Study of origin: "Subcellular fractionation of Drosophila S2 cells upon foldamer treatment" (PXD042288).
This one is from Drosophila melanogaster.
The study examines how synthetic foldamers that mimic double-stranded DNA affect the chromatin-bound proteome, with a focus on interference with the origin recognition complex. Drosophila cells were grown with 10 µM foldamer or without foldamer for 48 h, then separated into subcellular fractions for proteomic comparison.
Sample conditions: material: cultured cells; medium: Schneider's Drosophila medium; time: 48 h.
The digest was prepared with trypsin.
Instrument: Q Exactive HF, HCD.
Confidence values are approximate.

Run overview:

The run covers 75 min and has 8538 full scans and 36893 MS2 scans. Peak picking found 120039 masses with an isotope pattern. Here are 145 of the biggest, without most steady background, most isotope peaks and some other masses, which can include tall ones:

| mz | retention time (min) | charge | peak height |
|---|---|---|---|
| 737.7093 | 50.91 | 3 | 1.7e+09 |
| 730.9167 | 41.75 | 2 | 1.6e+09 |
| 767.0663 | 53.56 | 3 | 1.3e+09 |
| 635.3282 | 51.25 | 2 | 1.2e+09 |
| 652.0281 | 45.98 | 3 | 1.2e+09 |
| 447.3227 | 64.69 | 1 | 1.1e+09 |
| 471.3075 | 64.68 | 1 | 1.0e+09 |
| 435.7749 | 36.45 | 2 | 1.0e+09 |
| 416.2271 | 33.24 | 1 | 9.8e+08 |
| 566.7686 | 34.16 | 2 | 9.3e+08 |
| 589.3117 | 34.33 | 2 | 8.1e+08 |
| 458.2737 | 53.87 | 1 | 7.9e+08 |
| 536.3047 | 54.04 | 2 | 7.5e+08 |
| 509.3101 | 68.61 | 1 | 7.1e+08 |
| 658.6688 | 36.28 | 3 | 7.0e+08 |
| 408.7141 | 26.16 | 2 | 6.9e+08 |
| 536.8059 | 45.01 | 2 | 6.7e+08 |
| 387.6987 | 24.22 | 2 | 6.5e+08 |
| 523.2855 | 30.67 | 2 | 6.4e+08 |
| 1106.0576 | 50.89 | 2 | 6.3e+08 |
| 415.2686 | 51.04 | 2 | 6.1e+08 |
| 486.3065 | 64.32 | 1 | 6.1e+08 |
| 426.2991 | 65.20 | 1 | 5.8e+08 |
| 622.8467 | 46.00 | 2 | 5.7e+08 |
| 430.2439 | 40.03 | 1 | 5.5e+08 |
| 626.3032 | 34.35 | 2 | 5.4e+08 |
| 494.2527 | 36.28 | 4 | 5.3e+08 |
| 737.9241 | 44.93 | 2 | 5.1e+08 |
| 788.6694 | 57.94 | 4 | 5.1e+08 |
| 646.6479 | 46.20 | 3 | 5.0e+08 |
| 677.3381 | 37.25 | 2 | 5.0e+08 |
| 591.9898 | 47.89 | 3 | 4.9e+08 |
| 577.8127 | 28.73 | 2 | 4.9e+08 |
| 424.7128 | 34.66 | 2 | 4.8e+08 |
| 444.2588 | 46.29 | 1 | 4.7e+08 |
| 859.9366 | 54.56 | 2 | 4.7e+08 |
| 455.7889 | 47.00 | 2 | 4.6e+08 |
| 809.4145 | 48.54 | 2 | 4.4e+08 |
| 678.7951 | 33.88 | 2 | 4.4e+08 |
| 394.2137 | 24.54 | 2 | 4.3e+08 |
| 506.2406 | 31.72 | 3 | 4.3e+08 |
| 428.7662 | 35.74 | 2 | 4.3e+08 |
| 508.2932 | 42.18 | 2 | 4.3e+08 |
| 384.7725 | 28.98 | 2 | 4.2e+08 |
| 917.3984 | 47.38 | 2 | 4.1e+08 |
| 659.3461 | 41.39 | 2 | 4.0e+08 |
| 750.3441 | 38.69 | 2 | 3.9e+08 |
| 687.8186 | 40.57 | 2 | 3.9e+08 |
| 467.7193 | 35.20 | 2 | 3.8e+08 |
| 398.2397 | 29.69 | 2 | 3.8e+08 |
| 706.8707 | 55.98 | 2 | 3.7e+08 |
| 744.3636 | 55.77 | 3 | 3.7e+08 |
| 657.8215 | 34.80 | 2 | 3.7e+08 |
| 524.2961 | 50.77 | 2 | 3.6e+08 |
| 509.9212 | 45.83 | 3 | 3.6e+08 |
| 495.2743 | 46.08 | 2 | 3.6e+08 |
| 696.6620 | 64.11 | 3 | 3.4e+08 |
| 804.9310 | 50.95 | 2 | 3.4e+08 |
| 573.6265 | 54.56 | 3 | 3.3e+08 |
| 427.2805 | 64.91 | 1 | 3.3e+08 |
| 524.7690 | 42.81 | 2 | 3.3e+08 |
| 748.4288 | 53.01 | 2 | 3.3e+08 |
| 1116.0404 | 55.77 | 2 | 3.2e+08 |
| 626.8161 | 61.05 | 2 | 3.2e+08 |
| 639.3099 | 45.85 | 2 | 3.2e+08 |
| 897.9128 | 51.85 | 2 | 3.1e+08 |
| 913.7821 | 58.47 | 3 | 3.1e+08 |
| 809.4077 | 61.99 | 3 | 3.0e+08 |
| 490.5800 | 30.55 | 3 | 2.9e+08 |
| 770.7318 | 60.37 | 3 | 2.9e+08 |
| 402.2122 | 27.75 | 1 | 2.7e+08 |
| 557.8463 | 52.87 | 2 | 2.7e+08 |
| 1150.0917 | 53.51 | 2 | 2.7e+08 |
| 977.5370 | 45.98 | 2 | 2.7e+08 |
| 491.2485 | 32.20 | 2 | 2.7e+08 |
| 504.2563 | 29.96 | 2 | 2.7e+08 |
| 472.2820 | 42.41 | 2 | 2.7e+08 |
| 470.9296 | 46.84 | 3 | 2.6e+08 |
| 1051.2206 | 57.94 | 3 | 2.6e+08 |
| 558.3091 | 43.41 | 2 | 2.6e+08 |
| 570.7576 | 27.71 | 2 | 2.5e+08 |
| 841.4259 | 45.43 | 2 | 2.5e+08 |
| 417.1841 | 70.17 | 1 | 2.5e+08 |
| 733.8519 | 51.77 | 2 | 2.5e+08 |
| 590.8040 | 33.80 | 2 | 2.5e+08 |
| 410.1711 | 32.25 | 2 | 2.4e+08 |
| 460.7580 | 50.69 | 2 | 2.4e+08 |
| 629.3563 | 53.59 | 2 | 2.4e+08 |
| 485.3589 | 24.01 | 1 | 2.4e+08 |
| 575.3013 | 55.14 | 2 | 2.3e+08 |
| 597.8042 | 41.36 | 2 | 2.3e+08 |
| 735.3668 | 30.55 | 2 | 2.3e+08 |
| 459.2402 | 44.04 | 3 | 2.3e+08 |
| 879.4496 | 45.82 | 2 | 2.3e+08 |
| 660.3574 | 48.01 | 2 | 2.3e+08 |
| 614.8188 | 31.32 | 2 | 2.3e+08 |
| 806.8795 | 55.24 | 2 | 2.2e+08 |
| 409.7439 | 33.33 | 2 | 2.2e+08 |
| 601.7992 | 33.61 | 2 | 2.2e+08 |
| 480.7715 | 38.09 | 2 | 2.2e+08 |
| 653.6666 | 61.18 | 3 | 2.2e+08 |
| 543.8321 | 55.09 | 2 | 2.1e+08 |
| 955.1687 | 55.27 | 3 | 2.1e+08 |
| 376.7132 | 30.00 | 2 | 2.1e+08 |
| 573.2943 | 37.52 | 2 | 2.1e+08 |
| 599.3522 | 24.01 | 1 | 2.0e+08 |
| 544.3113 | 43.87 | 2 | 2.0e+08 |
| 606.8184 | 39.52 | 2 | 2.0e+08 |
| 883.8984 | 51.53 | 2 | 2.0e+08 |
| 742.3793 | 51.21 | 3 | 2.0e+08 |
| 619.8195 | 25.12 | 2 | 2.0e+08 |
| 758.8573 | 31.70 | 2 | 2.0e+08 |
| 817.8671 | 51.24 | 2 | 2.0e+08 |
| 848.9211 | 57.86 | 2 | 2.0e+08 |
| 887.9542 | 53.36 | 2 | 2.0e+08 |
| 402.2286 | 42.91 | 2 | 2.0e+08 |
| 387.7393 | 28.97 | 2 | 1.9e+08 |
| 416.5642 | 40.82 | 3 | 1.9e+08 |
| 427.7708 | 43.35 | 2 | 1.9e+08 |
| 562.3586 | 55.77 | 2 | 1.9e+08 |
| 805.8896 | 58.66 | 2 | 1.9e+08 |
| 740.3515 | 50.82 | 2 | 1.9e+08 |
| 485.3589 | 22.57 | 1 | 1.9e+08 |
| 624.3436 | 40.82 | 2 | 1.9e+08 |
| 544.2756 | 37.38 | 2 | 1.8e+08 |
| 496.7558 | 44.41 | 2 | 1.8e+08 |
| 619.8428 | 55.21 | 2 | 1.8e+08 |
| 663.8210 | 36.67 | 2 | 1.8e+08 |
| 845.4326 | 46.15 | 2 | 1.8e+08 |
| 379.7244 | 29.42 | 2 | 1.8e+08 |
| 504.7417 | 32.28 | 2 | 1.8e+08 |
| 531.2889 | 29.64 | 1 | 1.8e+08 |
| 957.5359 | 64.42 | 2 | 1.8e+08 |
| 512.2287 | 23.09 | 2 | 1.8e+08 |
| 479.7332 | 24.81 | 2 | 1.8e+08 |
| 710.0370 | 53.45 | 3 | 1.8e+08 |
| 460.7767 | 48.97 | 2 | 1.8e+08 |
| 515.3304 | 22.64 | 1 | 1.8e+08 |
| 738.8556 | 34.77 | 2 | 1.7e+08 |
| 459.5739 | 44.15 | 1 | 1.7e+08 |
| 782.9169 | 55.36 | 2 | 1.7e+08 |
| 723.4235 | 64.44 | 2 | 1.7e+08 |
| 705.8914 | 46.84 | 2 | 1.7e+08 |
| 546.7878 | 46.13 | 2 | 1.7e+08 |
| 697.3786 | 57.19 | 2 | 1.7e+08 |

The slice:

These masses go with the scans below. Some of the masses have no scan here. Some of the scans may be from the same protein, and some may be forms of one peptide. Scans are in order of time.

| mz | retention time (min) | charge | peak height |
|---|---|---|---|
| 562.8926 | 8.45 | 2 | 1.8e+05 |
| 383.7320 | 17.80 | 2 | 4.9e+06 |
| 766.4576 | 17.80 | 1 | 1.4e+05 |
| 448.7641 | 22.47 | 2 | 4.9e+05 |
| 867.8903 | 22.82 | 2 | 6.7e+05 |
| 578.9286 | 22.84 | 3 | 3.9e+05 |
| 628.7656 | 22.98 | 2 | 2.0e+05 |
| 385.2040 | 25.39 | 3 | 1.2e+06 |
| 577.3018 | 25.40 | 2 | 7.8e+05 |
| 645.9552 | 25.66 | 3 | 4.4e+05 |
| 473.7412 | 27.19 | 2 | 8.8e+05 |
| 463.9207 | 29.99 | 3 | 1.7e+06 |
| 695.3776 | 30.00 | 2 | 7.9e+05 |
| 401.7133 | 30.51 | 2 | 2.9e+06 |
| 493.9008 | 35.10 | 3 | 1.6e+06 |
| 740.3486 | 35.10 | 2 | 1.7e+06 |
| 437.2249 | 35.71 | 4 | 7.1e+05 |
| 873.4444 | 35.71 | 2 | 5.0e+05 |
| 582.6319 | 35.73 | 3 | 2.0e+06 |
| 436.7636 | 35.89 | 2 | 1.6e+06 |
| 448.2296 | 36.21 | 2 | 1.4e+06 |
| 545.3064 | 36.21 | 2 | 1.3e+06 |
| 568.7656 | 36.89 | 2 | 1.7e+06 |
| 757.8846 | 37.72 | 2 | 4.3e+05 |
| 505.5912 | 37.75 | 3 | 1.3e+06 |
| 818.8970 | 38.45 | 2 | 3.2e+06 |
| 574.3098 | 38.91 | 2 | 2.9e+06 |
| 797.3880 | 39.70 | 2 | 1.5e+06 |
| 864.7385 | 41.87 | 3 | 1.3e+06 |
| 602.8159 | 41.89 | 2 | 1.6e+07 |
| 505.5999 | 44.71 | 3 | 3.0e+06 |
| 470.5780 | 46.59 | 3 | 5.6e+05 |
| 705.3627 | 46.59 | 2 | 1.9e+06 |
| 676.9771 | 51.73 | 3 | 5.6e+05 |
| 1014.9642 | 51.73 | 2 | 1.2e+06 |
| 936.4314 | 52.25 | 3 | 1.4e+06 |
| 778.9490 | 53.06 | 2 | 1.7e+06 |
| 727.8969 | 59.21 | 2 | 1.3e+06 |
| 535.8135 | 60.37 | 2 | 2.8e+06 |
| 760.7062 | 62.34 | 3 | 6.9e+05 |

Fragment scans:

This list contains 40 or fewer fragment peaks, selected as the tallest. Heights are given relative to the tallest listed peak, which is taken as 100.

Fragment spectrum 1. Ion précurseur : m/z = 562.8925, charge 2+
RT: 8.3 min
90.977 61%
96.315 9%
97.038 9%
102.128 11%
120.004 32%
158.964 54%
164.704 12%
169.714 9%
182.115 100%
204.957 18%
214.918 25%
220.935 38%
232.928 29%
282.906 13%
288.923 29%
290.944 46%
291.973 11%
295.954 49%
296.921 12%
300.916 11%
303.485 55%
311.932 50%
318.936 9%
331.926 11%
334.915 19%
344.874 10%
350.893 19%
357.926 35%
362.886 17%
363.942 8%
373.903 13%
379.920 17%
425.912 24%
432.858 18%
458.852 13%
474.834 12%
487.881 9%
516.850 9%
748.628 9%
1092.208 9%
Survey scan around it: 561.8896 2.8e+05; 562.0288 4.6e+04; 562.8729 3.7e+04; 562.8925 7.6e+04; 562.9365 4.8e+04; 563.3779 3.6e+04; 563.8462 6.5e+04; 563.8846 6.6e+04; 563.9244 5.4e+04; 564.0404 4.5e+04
Candidate: no reliable match

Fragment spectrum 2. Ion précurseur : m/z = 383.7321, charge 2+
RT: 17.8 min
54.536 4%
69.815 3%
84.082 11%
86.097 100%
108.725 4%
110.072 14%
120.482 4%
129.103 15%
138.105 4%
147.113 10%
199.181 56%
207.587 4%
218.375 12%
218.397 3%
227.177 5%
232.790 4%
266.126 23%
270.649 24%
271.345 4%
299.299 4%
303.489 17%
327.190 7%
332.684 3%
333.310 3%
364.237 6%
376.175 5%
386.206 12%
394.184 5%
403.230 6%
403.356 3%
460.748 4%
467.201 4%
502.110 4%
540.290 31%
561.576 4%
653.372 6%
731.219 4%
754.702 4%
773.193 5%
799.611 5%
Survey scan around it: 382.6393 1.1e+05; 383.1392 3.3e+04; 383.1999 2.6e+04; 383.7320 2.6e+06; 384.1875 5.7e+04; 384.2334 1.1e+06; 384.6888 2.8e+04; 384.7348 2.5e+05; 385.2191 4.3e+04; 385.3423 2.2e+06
Candidate: LIHAANK (85%)
From: SD03967p (ABCG1, Q8T9E6)
Assigned peaks: {"Imm-K-NH3": 84.082, "Imm-L/I": 86.097, "Imm-H": 110.072, "y1-H2O": 129.103, "y1": 147.113, "a2": 199.181, "b2": 227.177, "y5++": 270.649, "y6++": 327.190, "b3": 364.237, "y4-NH3": 386.206, "internal HAAN": 394.184, "y4": 403.230, "y5": 540.290, "y6": 653.372}

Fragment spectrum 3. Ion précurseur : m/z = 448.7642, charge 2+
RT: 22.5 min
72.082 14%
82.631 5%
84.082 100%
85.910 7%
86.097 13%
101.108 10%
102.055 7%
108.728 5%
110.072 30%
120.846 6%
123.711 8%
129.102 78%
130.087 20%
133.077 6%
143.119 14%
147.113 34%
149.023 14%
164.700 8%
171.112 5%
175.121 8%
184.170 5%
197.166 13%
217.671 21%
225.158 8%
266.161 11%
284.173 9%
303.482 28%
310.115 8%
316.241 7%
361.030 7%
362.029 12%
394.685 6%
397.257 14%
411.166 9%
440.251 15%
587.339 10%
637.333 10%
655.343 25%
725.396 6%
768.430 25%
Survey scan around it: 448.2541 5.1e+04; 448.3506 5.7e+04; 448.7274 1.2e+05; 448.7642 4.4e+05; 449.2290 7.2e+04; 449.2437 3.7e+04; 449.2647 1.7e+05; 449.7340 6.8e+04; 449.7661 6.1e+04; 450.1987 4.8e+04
Candidate: KLEELHK (50%); or KIEELHK (50%)
Mass alone cannot separate the I and L versions.
From: Karst, isoform E (kst, A8JNJ6)
Assigned peaks (top candidate): {"Imm-K-NH3": 84.082, "Imm-L/I": 86.097, "a1": 101.108, "Imm-E": 102.055, "Imm-H": 110.072, "y1-H2O": 129.102, "y1-NH3": 130.087, "y1": 147.113, "b2-NH3": 225.158, "y2-H2O": 266.161, "y2": 284.173, "y3": 397.257, "precursor-NH3++": 440.251, "y5-H2O": 637.333, "y5": 655.343, "y6": 768.430}

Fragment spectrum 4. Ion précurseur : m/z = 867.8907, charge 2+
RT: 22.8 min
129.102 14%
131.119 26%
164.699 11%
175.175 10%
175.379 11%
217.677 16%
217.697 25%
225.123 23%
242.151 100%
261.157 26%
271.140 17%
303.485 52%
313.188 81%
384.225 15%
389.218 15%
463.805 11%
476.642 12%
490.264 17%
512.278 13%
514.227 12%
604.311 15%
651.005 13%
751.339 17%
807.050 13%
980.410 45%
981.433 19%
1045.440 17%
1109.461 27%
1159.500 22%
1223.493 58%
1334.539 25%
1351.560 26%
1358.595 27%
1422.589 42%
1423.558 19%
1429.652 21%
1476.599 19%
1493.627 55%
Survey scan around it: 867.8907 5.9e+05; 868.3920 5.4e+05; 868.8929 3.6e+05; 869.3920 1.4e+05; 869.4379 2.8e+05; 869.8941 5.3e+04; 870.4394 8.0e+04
Candidate: LQAAQNENDM(ox)NTQNK (99%)
From: Isoform C of PDZ and LIM domain protein Zasp (Zasp52, A1ZA47-3)
Assigned peaks: {"y1-H2O": 129.102, "b2-NH3": 225.123, "b2": 242.151, "y2": 261.157, "internal QAA": 271.140, "b3": 313.188, "b4": 384.225, "y3": 389.218, "y4": 490.264, "b5": 512.278, "y5": 604.311, "y6": 751.339, "y8": 980.410, "y9": 1109.461, "y10-CH4SO": 1159.500, "y10": 1223.493, "y11-NH3": 1334.539, "y11": 1351.560, "y12-CH4SO": 1358.595, "y12": 1422.589, "y13-NH3": 1476.599, "y13": 1493.627}

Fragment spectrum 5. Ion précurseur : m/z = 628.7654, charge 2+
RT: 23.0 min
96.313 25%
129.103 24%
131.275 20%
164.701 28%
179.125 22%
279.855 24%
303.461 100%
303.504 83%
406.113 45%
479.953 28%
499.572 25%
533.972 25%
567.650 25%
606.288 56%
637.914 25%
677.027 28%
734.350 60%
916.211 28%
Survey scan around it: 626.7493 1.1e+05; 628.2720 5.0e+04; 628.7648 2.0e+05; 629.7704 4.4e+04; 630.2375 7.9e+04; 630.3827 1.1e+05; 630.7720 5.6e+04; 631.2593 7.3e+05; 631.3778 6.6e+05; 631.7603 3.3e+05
Candidate: EM(ox)M(ox)VQASDTGR (60%)
From: Karst, isoform E (kst, A8JNJ6), if the peptide is right
Assigned peaks: {"b3-H2O": 406.113, "y6": 606.288, "y7": 734.350}

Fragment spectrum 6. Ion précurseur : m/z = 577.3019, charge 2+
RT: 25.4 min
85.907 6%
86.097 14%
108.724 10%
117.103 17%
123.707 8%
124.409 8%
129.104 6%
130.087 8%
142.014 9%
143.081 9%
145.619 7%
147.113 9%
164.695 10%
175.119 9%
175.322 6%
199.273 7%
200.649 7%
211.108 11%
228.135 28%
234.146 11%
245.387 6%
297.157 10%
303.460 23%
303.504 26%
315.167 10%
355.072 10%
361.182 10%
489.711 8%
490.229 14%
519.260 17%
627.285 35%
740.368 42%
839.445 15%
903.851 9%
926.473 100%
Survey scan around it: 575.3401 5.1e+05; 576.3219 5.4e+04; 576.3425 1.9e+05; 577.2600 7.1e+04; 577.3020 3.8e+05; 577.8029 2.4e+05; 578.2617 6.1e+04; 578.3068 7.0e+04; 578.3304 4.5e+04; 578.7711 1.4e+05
Candidate: VQSVIHEGER (99%)
From: Karst, isoform E (kst, A8JNJ6)
Assigned peaks: {"Imm-L/I": 86.097, "y1": 175.119, "b2-NH3": 211.108, "b2": 228.135, "b3-H2O": 297.157, "b3": 315.167, "y3": 361.182, "y4": 490.229, "y9-NH3++": 519.260, "y5": 627.285, "y6": 740.368, "y7": 839.445, "y8": 926.473}

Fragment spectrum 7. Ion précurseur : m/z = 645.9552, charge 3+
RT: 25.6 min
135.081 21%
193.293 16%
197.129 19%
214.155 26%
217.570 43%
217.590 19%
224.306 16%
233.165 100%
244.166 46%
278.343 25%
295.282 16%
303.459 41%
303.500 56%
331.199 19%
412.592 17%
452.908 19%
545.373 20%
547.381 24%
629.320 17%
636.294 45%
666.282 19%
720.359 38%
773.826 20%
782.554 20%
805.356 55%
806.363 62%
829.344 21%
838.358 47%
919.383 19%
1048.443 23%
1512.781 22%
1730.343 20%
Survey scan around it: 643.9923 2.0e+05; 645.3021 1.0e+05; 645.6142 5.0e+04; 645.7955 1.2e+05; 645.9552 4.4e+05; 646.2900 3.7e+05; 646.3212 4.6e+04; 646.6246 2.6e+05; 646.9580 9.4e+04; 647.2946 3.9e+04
Candidate: FIEM(ox)EAHNNNGGTSSSPK (90%)
From: Karst, isoform E (kst, A8JNJ6)
Assigned peaks: {"a2": 233.165, "y2": 244.166, "y3": 331.199, "b5": 666.282, "y8": 720.359, "y15++": 773.826, "y16-H2O++": 829.344, "y16++": 838.358}

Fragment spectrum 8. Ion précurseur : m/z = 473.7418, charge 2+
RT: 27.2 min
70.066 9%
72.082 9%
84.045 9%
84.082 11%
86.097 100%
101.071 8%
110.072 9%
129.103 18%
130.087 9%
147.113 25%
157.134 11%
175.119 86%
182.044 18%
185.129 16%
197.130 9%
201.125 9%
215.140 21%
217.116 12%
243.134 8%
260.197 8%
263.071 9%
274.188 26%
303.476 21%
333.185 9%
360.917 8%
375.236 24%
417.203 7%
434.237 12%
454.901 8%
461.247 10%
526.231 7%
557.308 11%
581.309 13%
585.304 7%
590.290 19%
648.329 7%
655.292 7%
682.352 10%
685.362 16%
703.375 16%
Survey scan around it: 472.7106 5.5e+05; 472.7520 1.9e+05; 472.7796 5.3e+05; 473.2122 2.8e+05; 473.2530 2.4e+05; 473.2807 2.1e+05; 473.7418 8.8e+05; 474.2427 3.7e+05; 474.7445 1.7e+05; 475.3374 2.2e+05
Candidate: LADWQTGR (70%)
From: HDC07807 (HDC07807, Q6IM15), if the peptide is right
Assigned peaks: {"Imm-Q-NH3": 84.045, "Imm-L/I": 86.097, "Imm-Q": 101.071, "a2": 157.134, "y1": 175.119, "b2": 185.129, "y3": 333.185, "y7++": 417.203, "y4": 461.247}

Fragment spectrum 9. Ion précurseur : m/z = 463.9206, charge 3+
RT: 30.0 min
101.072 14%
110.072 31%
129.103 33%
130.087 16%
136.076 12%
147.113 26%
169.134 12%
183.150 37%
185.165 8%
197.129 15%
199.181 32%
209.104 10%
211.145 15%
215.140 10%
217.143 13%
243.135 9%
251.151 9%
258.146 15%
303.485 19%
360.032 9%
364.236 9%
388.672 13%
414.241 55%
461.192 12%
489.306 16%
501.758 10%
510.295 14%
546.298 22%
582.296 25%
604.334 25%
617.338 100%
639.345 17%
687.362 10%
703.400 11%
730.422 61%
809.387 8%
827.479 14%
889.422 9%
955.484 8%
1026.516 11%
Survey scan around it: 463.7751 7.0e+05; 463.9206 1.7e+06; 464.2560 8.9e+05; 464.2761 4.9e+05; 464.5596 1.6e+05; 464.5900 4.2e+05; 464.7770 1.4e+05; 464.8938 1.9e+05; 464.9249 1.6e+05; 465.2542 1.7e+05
Candidate: LLHADHVDTLQK (99%)
From: Karst, isoform E (kst, A8JNJ6)
Assigned peaks: {"Imm-Q": 101.072, "Imm-H": 110.072, "y1-H2O": 129.103, "y1-NH3": 130.087, "y1": 147.113, "a2": 199.181, "y2-NH3": 258.146, "b3": 364.236, "internal HADH": 461.192, "y4": 489.306, "b9++": 501.758, "y10++": 582.296, "y5": 604.334, "b6": 687.362, "y6": 703.400, "y8": 955.484, "y9": 1026.516}

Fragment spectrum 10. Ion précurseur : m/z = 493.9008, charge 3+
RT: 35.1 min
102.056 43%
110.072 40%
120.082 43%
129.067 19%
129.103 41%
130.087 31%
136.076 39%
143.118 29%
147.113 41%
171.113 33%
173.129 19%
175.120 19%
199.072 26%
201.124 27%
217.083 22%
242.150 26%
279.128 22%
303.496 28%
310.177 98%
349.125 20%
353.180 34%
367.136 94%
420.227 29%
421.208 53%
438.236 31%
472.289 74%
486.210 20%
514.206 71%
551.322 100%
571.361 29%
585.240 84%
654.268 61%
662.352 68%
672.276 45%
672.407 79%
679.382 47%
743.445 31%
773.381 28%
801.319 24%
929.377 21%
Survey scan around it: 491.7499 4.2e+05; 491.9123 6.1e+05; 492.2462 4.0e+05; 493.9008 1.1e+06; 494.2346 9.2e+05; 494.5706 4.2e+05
Candidate: DNHFASEQLQYK (99%)
From: Karst, isoform E (kst, A8JNJ6)
Assigned peaks: {"Imm-E": 102.056, "Imm-H": 110.072, "Imm-F": 120.082, "y1-H2O": 129.103, "y1-NH3": 130.087, "Imm-Y": 136.076, "y1": 147.113, "internal SE-H2O": 199.072, "internal SE": 217.083, "internal QL": 242.150, "y2": 310.177, "b3-H2O": 349.125, "b3": 367.136, "y3-H2O": 420.227, "y3-NH3": 421.208, "y3": 438.236, "a4": 486.210, "b4": 514.206, "y4": 551.322, "b5": 585.240, "b6-H2O": 654.268, "y5-NH3": 662.352, "b6": 672.276, "y5": 679.382, "b7": 801.319, "b8": 929.377}

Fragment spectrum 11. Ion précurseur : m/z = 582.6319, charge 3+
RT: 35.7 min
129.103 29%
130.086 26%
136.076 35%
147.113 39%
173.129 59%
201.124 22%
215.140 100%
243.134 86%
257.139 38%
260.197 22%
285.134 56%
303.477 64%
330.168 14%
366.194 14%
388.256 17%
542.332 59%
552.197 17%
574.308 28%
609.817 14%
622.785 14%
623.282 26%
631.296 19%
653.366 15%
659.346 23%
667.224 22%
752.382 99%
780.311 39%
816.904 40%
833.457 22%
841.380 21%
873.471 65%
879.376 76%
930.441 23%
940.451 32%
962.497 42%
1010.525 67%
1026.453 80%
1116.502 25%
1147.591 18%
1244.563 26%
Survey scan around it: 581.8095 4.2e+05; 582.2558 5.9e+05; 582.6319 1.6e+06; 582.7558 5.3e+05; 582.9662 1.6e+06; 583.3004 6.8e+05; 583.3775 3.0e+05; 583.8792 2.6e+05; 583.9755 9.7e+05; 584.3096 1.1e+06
Candidate: LEADVAHHGELADQLK (99%)
From: Karst, isoform E (kst, A8JNJ6)
Assigned peaks: {"y1-H2O": 129.103, "y1-NH3": 130.086, "y1": 147.113, "a2": 215.140, "b2": 243.134, "y2": 260.197, "y3": 388.256, "y11++": 609.817, "y12++": 659.346, "y14++": 752.382, "y15++": 816.904, "y8": 873.471, "b9": 930.441, "y9": 1010.525, "y10": 1147.591}

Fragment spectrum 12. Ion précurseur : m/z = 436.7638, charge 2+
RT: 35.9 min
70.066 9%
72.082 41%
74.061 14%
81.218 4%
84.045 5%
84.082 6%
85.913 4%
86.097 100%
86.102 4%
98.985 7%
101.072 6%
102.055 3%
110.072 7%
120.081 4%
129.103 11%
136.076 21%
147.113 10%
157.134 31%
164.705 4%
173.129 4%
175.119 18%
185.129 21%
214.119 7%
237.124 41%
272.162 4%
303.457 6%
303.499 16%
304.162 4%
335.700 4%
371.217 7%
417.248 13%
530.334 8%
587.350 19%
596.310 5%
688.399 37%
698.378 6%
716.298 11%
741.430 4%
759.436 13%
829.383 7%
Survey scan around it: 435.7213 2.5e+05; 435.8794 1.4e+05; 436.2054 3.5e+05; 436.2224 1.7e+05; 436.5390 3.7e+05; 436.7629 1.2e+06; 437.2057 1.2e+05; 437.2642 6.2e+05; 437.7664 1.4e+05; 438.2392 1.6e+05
Candidate: LATGLIER (99%)
From: Karst, isoform E (kst, A8JNJ6)
Assigned peaks: {"Imm-T": 74.061, "Imm-E-H2O": 84.045, "Imm-L/I": 86.097, "Imm-E": 102.055, "a2": 157.134, "y1": 175.119, "b2": 185.129, "internal TGL": 272.162, "y2": 304.162, "y6-H2O++": 335.700, "y7-H2O++": 371.217, "y3": 417.248, "y4": 530.334, "y5": 587.350, "y6": 688.399, "y7-H2O": 741.430, "y7": 759.436}

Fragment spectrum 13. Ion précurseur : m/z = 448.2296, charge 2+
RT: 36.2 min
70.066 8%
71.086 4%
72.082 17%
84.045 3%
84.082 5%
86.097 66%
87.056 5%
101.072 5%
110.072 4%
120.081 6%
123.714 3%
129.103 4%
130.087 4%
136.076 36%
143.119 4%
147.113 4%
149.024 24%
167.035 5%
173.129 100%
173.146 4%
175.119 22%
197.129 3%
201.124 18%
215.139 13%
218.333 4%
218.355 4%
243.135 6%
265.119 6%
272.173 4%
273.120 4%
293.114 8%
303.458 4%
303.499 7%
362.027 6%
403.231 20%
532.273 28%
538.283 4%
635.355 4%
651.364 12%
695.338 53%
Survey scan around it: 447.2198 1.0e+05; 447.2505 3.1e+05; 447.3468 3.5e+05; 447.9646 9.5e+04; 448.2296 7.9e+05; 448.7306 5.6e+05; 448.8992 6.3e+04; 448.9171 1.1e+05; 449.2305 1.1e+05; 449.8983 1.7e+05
Candidate: SLYEIDR (95%)
From: Karst, isoform E (kst, A8JNJ6)
Assigned peaks: {"Imm-E-H2O": 84.045, "Imm-L/I": 86.097, "Imm-Y": 136.076, "a2": 173.129, "y1": 175.119, "b2": 201.124, "internal EI-CO": 215.139, "internal EI": 243.135, "internal YE-CO": 265.119, "y2-NH3": 273.120, "internal YE": 293.114, "y3": 403.231, "y4": 532.273, "y5": 695.338}

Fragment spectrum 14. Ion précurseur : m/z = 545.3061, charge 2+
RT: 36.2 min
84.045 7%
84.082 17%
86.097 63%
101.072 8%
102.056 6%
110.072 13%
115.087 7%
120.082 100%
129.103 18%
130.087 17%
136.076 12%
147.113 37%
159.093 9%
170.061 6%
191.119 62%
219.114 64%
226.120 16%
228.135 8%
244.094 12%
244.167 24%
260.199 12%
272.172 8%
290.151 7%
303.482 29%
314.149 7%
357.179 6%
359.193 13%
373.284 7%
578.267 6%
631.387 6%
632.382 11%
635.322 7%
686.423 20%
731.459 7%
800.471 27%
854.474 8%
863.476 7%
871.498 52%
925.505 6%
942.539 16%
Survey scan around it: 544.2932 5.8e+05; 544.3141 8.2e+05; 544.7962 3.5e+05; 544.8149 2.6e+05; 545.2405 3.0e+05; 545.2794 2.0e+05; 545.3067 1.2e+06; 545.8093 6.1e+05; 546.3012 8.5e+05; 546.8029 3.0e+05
Candidate: FAANGQQLIK (99%)
From: Karst, isoform E (kst, A8JNJ6)
Assigned peaks: {"Imm-Q-NH3": 84.045, "Imm-K-NH3": 84.082, "Imm-L/I": 86.097, "Imm-Q": 101.072, "Imm-F": 120.082, "y1-H2O": 129.103, "y1-NH3": 130.087, "y1": 147.113, "a2": 191.119, "b2": 219.114, "y2": 260.199, "b3": 290.151, "internal GQQ": 314.149, "y3": 373.284, "y6": 686.423, "y7": 800.471, "y8-NH3": 854.474, "y8": 871.498, "b9-H2O": 925.505, "y9": 942.539}

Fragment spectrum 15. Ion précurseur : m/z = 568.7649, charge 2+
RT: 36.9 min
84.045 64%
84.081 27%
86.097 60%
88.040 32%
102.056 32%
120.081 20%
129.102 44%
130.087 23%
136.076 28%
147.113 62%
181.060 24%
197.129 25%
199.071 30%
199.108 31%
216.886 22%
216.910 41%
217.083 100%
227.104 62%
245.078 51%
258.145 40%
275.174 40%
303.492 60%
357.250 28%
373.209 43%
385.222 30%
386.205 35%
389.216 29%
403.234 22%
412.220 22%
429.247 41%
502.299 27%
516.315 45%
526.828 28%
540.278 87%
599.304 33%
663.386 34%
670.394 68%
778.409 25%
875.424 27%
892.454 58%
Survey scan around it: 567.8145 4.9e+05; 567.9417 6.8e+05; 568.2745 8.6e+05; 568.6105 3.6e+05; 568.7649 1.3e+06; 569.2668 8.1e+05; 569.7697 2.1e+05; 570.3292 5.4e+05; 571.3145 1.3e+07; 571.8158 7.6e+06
Candidate: DENDFLQQK (99%)
From: Karst, isoform E (kst, A8JNJ6)
Assigned peaks: {"Imm-E-H2O": 84.045, "Imm-K-NH3": 84.081, "Imm-L/I": 86.097, "a1": 88.040, "Imm-E": 102.056, "Imm-F": 120.081, "y1-H2O": 129.102, "y1-NH3": 130.087, "y1": 147.113, "a2": 217.083, "b2": 245.078, "y2-NH3": 258.145, "y2": 275.174, "y3-H2O": 385.222, "y3-NH3": 386.205, "y3": 403.234, "y4": 516.315, "y5": 663.386, "y6": 778.409, "y7-NH3": 875.424, "y7": 892.454}

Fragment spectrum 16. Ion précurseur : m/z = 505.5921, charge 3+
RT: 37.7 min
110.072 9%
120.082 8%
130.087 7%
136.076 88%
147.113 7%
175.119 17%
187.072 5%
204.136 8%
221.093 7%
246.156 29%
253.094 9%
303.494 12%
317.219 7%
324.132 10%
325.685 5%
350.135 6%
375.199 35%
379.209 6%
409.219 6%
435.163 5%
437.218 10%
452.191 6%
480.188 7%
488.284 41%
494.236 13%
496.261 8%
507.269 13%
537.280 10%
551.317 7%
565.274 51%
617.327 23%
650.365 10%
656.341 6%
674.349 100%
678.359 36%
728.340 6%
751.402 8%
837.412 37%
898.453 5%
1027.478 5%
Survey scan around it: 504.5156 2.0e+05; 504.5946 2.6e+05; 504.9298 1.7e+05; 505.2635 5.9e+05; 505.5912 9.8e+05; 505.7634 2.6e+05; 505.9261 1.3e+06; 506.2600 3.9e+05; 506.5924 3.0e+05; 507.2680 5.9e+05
Candidate: IQHDAIYGEIEAR (99%)
From: Karst, isoform E (kst, A8JNJ6)
Assigned peaks: {"Imm-H": 110.072, "Imm-Y": 136.076, "y1": 175.119, "internal DA": 187.072, "internal YG": 221.093, "y2": 246.156, "internal HD": 253.094, "internal HDA": 324.132, "internal YGE": 350.135, "y3": 375.199, "b3": 379.209, "internal HDAI": 437.218, "internal QHDA": 452.191, "y4": 488.284, "b4": 494.236, "a5": 537.280, "b5": 565.274, "y5": 617.327, "a6": 650.365, "y6-H2O": 656.341, "y6": 674.349, "b6": 678.359, "y7": 837.412, "b9": 1027.478}

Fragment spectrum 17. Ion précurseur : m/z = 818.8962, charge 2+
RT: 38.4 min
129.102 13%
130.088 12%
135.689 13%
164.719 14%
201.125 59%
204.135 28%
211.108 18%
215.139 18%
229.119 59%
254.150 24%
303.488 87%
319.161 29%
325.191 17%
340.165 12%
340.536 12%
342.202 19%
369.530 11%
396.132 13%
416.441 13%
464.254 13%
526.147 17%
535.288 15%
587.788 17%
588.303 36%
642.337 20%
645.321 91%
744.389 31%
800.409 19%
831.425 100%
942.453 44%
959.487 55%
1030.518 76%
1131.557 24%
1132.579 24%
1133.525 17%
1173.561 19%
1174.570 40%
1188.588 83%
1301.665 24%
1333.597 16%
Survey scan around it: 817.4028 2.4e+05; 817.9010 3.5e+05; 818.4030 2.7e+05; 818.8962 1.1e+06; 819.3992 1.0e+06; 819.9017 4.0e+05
Candidate: none found

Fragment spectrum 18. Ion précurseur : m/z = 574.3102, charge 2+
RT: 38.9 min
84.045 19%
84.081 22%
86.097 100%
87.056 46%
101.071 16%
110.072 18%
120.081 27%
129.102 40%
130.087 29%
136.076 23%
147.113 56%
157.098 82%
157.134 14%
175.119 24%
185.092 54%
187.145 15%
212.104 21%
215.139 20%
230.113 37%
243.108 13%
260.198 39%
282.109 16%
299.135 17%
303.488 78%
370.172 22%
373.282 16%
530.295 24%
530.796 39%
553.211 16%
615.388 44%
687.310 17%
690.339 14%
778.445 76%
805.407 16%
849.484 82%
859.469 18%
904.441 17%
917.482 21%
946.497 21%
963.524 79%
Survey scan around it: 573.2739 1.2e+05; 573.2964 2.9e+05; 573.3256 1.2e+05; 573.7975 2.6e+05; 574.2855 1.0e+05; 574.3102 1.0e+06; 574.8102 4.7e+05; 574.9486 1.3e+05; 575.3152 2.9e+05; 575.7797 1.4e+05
Candidate: SPNAYNQLLK (99%)
From: Isoform C of PDZ and LIM domain protein Zasp (Zasp52, A1ZA47-3)
Assigned peaks: {"Imm-Q-NH3": 84.045, "Imm-K-NH3": 84.081, "Imm-L/I": 86.097, "Imm-N": 87.056, "Imm-Q": 101.071, "y1-H2O": 129.102, "y1-NH3": 130.087, "Imm-Y": 136.076, "y1": 147.113, "a2": 157.098, "b2": 185.092, "internal PN": 212.104, "internal NQ": 243.108, "y2": 260.198, "b3-NH3": 282.109, "b3": 299.135, "b4": 370.172, "y3": 373.282, "y9++": 530.796, "y5": 615.388, "y6": 778.445, "y7": 849.484, "y8-NH3": 946.497, "y8": 963.524}

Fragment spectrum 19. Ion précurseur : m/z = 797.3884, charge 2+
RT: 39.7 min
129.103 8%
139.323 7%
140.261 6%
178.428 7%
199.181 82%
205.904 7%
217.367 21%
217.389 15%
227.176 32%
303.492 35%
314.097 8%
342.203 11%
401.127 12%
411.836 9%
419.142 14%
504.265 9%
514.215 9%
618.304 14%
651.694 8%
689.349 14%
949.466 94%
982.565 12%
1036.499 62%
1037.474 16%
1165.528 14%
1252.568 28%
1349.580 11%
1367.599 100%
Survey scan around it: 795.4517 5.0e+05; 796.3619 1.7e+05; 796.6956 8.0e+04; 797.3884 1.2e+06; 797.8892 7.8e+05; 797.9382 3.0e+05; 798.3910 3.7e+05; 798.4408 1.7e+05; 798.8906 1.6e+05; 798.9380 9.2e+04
Candidate: LIDSESPYANEVEK (99%)
From: Karst, isoform E (kst, A8JNJ6)
Assigned peaks: {"y1-H2O": 129.103, "a2": 199.181, "b2": 227.176, "b3": 342.203, "internal DSES": 419.142, "y4": 504.265, "y5": 618.304, "y6": 689.349, "y8": 949.466, "y9": 1036.499, "y10": 1165.528, "y11": 1252.568, "y12-H2O": 1349.580, "y12": 1367.599}

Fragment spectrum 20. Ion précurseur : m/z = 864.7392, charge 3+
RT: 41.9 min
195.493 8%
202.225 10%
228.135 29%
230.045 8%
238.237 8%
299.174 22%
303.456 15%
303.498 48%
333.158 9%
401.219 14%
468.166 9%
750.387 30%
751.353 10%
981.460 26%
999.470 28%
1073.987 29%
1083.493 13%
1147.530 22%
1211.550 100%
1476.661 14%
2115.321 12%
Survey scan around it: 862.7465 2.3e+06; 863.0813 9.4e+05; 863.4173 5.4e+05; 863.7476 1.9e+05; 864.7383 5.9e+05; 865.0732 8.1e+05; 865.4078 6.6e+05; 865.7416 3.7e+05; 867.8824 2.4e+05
Candidate: INAFNAAASQQHQPDYFNNNTAR (90%)
From: Karst, isoform E (kst, A8JNJ6)
Assigned peaks: {"b2": 228.135, "b3": 299.174, "internal NAF": 333.158, "y17++": 981.460, "y8": 999.470, "y19++": 1073.987, "y20++": 1147.530, "y10": 1211.550, "y12": 1476.661}

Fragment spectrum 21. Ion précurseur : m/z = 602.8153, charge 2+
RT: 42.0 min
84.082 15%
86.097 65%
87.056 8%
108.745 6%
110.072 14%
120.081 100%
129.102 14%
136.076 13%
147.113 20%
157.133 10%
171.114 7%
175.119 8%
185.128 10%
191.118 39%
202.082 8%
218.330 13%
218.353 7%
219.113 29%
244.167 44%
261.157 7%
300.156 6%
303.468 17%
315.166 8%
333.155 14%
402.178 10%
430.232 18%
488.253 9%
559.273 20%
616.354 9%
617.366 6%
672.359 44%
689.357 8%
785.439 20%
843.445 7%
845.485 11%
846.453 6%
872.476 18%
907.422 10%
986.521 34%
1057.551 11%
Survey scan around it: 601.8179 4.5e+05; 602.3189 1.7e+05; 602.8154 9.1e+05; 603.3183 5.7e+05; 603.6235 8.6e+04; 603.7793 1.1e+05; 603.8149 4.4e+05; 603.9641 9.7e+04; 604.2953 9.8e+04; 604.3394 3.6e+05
Candidate: FANSILEGEPK (99%)
From: Karst, isoform E (kst, A8JNJ6)
Assigned peaks: {"Imm-K-NH3": 84.082, "Imm-L/I": 86.097, "Imm-N": 87.056, "Imm-F": 120.081, "y1-H2O": 129.102, "y1": 147.113, "a2": 191.118, "internal NS": 202.082, "b2": 219.113, "y2": 244.167, "internal LEG": 300.156, "internal NSI": 315.166, "b3": 333.155, "b4-H2O": 402.178, "y4": 430.232, "y5": 559.273, "y6": 672.359, "y7": 785.439, "y8": 872.476, "y9": 986.521, "y10": 1057.551}

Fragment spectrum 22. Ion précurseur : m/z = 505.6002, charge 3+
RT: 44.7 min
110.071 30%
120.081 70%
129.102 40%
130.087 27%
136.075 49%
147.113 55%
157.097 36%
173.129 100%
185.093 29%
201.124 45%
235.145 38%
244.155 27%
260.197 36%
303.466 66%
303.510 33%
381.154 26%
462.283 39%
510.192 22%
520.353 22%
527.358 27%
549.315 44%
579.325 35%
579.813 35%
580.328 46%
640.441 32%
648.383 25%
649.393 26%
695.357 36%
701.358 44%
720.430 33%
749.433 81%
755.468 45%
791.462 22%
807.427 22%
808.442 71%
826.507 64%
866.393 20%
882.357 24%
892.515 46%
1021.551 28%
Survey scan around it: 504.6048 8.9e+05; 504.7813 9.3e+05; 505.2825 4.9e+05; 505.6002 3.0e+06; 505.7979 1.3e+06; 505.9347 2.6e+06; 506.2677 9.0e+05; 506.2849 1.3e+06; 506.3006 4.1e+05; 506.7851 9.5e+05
Candidate: IDQHETAAEFLIK (99%)
From: Karst, isoform E (kst, A8JNJ6)
Assigned peaks: {"Imm-H": 110.071, "Imm-F": 120.081, "y1-H2O": 129.102, "y1-NH3": 130.087, "y1": 147.113, "a2": 201.124, "y2": 260.197, "internal DQH": 381.154, "internal DQHE": 510.192, "y4": 520.353, "y10++": 579.813, "y5": 649.393, "y12++": 701.358, "y6": 720.430, "y7": 791.462, "b8": 866.393, "y8": 892.515, "y9": 1021.551}

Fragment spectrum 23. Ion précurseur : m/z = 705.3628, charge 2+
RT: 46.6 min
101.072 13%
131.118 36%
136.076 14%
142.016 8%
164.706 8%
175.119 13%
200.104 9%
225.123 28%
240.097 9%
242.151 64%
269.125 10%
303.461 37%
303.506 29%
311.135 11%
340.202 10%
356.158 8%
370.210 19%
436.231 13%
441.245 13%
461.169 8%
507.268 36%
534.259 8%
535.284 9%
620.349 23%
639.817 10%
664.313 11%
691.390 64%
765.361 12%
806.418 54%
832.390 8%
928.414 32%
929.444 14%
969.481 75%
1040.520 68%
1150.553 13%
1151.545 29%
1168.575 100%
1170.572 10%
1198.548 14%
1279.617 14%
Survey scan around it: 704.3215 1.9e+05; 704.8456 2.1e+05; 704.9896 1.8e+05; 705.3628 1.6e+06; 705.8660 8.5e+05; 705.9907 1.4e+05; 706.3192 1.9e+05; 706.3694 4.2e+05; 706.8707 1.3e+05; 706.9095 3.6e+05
Candidate: LQQAYDALAFNR (99%)
From: Karst, isoform E (kst, A8JNJ6)
Assigned peaks: {"Imm-Q": 101.072, "Imm-Y": 136.076, "y1": 175.119, "internal QA": 200.104, "b2-NH3": 225.123, "b2": 242.151, "b3": 370.210, "y3": 436.231, "b4": 441.245, "y4": 507.268, "y5": 620.349, "y11-H2O++": 639.817, "y6": 691.390, "y7": 806.418, "y8": 969.481, "y9": 1040.520, "y10-NH3": 1151.545, "y10": 1168.575, "y11-NH3": 1279.617}

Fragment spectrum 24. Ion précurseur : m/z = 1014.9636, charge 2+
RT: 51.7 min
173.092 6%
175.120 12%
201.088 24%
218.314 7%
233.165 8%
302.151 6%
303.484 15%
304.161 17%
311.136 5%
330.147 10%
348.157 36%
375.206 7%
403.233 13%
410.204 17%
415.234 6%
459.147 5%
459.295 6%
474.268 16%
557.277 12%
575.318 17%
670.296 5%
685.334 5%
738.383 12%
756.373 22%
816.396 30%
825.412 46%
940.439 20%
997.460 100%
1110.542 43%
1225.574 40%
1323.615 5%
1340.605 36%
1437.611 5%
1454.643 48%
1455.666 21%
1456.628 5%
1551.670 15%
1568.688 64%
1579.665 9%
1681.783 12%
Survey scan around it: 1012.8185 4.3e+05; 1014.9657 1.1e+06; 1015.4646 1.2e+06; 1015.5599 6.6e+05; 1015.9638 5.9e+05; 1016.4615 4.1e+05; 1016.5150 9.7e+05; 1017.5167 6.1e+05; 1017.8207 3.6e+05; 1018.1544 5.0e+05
Candidate: EAFLNNDDLGDSYTAVER (99%)
From: Karst, isoform E (kst, A8JNJ6)
Assigned peaks: {"a2": 173.092, "y1": 175.120, "b2": 201.088, "y2": 304.161, "b3-H2O": 330.147, "b3": 348.157, "internal FLN": 375.206, "y3": 403.233, "internal NNDD": 459.147, "y4": 474.268, "b5-H2O": 557.277, "y5": 575.318, "y6": 738.383, "y7": 825.412, "y8": 940.439, "y9": 997.460, "y10": 1110.542, "y11": 1225.574, "y12": 1340.605, "y13-NH3": 1437.611, "y13": 1454.643, "y14-NH3": 1551.670, "y14": 1568.688, "y15": 1681.783}

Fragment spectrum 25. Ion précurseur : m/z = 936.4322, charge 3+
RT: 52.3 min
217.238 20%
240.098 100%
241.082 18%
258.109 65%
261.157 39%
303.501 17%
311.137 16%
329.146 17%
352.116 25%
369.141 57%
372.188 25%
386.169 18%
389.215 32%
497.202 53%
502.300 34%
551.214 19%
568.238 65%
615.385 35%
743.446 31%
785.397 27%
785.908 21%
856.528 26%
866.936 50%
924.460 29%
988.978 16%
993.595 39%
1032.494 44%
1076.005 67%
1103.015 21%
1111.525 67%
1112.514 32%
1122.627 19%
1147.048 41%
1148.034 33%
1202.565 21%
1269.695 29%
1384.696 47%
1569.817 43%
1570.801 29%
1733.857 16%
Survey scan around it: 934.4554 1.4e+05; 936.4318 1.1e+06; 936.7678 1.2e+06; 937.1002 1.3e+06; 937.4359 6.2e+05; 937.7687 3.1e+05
Candidate: EQEQAASSEDYGQDFEHLQLLQNK (99%)
From: Karst, isoform E (kst, A8JNJ6)
Assigned peaks: {"b2-H2O": 240.098, "b2-NH3": 241.082, "b2": 258.109, "y2": 261.157, "internal EQA-H2O": 311.137, "internal EQA": 329.146, "b3-H2O": 369.141, "y3-NH3": 372.188, "internal QEQ": 386.169, "y3": 389.215, "b4-H2O": 497.202, "y4": 502.300, "b5-H2O": 568.238, "y5": 615.385, "y6": 743.446, "y13++": 785.397, "y7": 856.528, "y14++": 866.936, "y15++": 924.460, "y16++": 988.978, "y8": 993.595, "y17++": 1032.494, "y18++": 1076.005, "y19-NH3++": 1103.015, "y19++": 1111.525, "y9": 1122.627, "y20++": 1147.048, "y21-NH3++": 1202.565, "y10": 1269.695, "y13": 1569.817}

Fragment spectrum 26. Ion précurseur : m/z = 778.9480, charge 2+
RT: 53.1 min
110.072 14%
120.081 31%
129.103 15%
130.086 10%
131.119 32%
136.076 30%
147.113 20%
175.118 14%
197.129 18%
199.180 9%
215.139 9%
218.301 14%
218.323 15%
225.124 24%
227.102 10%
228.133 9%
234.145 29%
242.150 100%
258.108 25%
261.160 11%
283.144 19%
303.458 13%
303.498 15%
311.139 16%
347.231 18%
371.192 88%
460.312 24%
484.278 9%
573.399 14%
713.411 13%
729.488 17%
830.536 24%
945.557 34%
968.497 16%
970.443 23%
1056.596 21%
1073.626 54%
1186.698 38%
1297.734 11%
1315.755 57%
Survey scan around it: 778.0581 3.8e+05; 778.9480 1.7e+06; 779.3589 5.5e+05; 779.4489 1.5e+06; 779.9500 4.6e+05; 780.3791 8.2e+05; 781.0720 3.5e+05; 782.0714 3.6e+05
Candidate: IQEIQDTGVILLSK (99%)
From: Karst, isoform E (kst, A8JNJ6)
Assigned peaks: {"y1-H2O": 129.103, "y1-NH3": 130.086, "y1": 147.113, "b2-NH3": 225.124, "y2": 234.145, "b2": 242.150, "internal QE": 258.108, "y3": 347.231, "b3": 371.192, "y4": 460.312, "b4": 484.278, "y5": 573.399, "y13-H2O++": 713.411, "y7": 729.488, "y8": 830.536, "y9": 945.557, "y10-NH3": 1056.596, "y10": 1073.626, "y11": 1186.698, "y12-H2O": 1297.734, "y12": 1315.755}

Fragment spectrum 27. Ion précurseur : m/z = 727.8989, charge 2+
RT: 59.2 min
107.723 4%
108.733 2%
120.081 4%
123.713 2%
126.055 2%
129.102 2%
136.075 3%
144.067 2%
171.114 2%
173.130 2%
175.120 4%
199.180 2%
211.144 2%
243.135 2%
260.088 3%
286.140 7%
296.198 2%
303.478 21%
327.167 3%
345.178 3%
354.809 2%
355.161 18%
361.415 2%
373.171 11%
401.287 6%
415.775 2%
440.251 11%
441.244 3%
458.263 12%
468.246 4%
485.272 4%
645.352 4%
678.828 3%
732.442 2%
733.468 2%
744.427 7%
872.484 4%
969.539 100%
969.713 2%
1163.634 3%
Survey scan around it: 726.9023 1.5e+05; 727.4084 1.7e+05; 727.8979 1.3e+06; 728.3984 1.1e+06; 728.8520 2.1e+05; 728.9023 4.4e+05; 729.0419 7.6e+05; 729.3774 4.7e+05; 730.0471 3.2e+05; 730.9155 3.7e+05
Candidate: LGDSIPQVEDLLR (99%)
From: Karst, isoform E (kst, A8JNJ6)
Assigned peaks: {"b2": 171.114, "y1": 175.120, "internal IP": 211.144, "internal GDS": 260.088, "b3": 286.140, "a4": 345.178, "b4-H2O": 355.161, "b4": 373.171, "y3": 401.287, "b5-H2O": 468.246, "y8++": 485.272, "y5": 645.352, "y6": 744.427, "y7": 872.484, "y8": 969.539}

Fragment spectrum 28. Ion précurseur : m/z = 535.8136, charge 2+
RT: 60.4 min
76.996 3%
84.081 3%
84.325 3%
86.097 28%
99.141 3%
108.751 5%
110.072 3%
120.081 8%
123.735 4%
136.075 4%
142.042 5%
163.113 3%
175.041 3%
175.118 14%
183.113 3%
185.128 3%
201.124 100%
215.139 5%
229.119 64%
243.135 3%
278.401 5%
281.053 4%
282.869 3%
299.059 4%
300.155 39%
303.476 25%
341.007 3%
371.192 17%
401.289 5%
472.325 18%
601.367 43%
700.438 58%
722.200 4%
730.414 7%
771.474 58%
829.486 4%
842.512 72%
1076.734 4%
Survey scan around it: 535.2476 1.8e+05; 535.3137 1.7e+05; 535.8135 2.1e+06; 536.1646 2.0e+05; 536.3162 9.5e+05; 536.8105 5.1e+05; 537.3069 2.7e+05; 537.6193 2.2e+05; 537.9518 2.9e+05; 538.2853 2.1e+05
Candidate: DLAAVEALIR (99%)
From: Karst, isoform E (kst, A8JNJ6)
Assigned peaks: {"Imm-L/I": 86.097, "y1": 175.118, "internal LA": 185.128, "a2": 201.124, "b2": 229.119, "b3": 300.155, "b4": 371.192, "y3": 401.289, "y4": 472.325, "y5": 601.367, "y6": 700.438, "y7": 771.474, "y8": 842.512}

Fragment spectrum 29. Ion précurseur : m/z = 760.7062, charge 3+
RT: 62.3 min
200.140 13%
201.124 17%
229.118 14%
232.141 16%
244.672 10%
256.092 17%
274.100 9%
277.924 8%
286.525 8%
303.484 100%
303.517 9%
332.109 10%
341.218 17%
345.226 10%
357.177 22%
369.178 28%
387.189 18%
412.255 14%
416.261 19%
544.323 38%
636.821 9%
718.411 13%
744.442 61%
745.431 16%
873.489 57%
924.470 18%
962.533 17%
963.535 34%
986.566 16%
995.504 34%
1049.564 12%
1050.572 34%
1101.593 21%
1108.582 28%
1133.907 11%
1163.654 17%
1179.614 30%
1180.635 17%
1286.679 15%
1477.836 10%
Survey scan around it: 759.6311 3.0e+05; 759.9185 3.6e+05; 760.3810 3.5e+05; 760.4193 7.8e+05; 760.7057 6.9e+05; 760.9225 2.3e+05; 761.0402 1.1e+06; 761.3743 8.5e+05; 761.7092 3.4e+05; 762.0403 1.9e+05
Candidate: DASLISEDYGQDLESIQALGR (99%)
From: Karst, isoform E (kst, A8JNJ6)
Assigned peaks: {"internal SL": 201.124, "internal DL": 229.118, "y2": 232.141, "b3-H2O": 256.092, "internal SED": 332.109, "y3": 345.226, "internal QDL": 357.177, "b4-H2O": 369.178, "b4": 387.189, "y4": 416.261, "y5": 544.323, "y7": 744.442, "y8": 873.489, "y9": 986.566, "y18-NH3++": 995.504, "y10": 1101.593, "y12": 1286.679}

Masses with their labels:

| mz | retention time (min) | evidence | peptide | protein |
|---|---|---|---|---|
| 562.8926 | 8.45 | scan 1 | not assigned | - |
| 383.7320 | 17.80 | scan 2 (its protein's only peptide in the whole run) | LIHAANK | ABCG1 (rests on one peptide) |
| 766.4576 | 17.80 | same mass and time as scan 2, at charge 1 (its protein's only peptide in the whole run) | LIHAANK | ABCG1 (rests on one peptide) |
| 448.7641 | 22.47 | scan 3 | KLEELHK (I or L uncertain) | kst |
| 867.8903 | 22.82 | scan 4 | LQAAQNENDM(ox)NTQNK | Zasp52 |
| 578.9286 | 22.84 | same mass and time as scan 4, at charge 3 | LQAAQNENDM(ox)NTQNK | Zasp52 |
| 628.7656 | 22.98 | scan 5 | EM(ox)M(ox)VQASDTGR (uncertain) | kst, if the peptide is right |
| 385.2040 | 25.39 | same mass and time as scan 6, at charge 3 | VQSVIHEGER | kst |
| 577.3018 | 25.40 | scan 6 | VQSVIHEGER | kst |
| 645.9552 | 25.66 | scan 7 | FIEM(ox)EAHNNNGGTSSSPK | kst |
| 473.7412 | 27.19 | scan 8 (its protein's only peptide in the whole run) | LADWQTGR (uncertain) | HDC07807 (Q6IM15), if the peptide is right (rests on one peptide) |
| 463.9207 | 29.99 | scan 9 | LLHADHVDTLQK | kst |
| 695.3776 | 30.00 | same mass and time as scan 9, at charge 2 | LLHADHVDTLQK | kst |
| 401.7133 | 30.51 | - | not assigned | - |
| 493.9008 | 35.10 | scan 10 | DNHFASEQLQYK | kst |
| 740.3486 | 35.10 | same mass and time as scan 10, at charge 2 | DNHFASEQLQYK | kst |
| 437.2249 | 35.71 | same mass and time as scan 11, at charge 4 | LEADVAHHGELADQLK | kst |
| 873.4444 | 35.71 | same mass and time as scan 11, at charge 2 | LEADVAHHGELADQLK | kst |
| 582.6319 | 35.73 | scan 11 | LEADVAHHGELADQLK | kst |
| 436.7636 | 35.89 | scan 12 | LATGLIER | kst |
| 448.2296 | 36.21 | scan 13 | SLYEIDR | kst |
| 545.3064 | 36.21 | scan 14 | FAANGQQLIK | kst |
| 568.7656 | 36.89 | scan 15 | DENDFLQQK | kst |
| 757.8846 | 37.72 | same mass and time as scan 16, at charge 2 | IQHDAIYGEIEAR | kst |
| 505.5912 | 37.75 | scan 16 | IQHDAIYGEIEAR | kst |
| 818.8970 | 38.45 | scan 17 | not assigned | - |
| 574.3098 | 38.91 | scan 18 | SPNAYNQLLK | Zasp52 |
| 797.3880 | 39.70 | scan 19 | LIDSESPYANEVEK | kst |
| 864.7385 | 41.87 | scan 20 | INAFNAAASQQHQPDYFNNNTAR | kst |
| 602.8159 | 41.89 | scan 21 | FANSILEGEPK | kst |
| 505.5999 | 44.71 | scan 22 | IDQHETAAEFLIK | kst |
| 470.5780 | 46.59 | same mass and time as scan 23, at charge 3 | LQQAYDALAFNR | kst |
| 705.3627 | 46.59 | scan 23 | LQQAYDALAFNR | kst |
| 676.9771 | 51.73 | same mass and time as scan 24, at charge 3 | EAFLNNDDLGDSYTAVER | kst |
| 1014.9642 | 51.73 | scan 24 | EAFLNNDDLGDSYTAVER | kst |
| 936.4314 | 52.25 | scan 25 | EQEQAASSEDYGQDFEHLQLLQNK | kst |
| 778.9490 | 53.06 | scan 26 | IQEIQDTGVILLSK | kst |
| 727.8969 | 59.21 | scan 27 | LGDSIPQVEDLLR | kst |
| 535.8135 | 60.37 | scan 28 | DLAAVEALIR | kst |
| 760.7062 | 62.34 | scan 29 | DASLISEDYGQDLESIQALGR | kst |

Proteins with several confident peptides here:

- Scans 3, 6, 7, 9, 10, 11, 12, 13, 14, 15, 16, 19, 20, 21, 22, 23, 24, 25, 26, 27, 28 and 29: 22 peptides of Karst, isoform E (kst, A8JNJ6). These scans cover residues 1888-1911, 1936-1949, 2121-2133, 2353-2366, 2542-2551, 2567-2579, 2592-2598, 2745-2762, 2773-2795, 2837-2843, 2884-2893, 2930-2941, 2979-2994, 3109-3120, 3208-3215, 3378-3398, 3523-3532, 3598-3610, 3840-3848, 4101-4123 and 4140-4157 of its 4337 residues. Scan 5 may belong here too.
- Scans 4 and 18: 2 peptides of Isoform C of PDZ and LIM domain protein Zasp (Zasp52, A1ZA47-3). These scans cover residues 542-566 of its 1082 residues.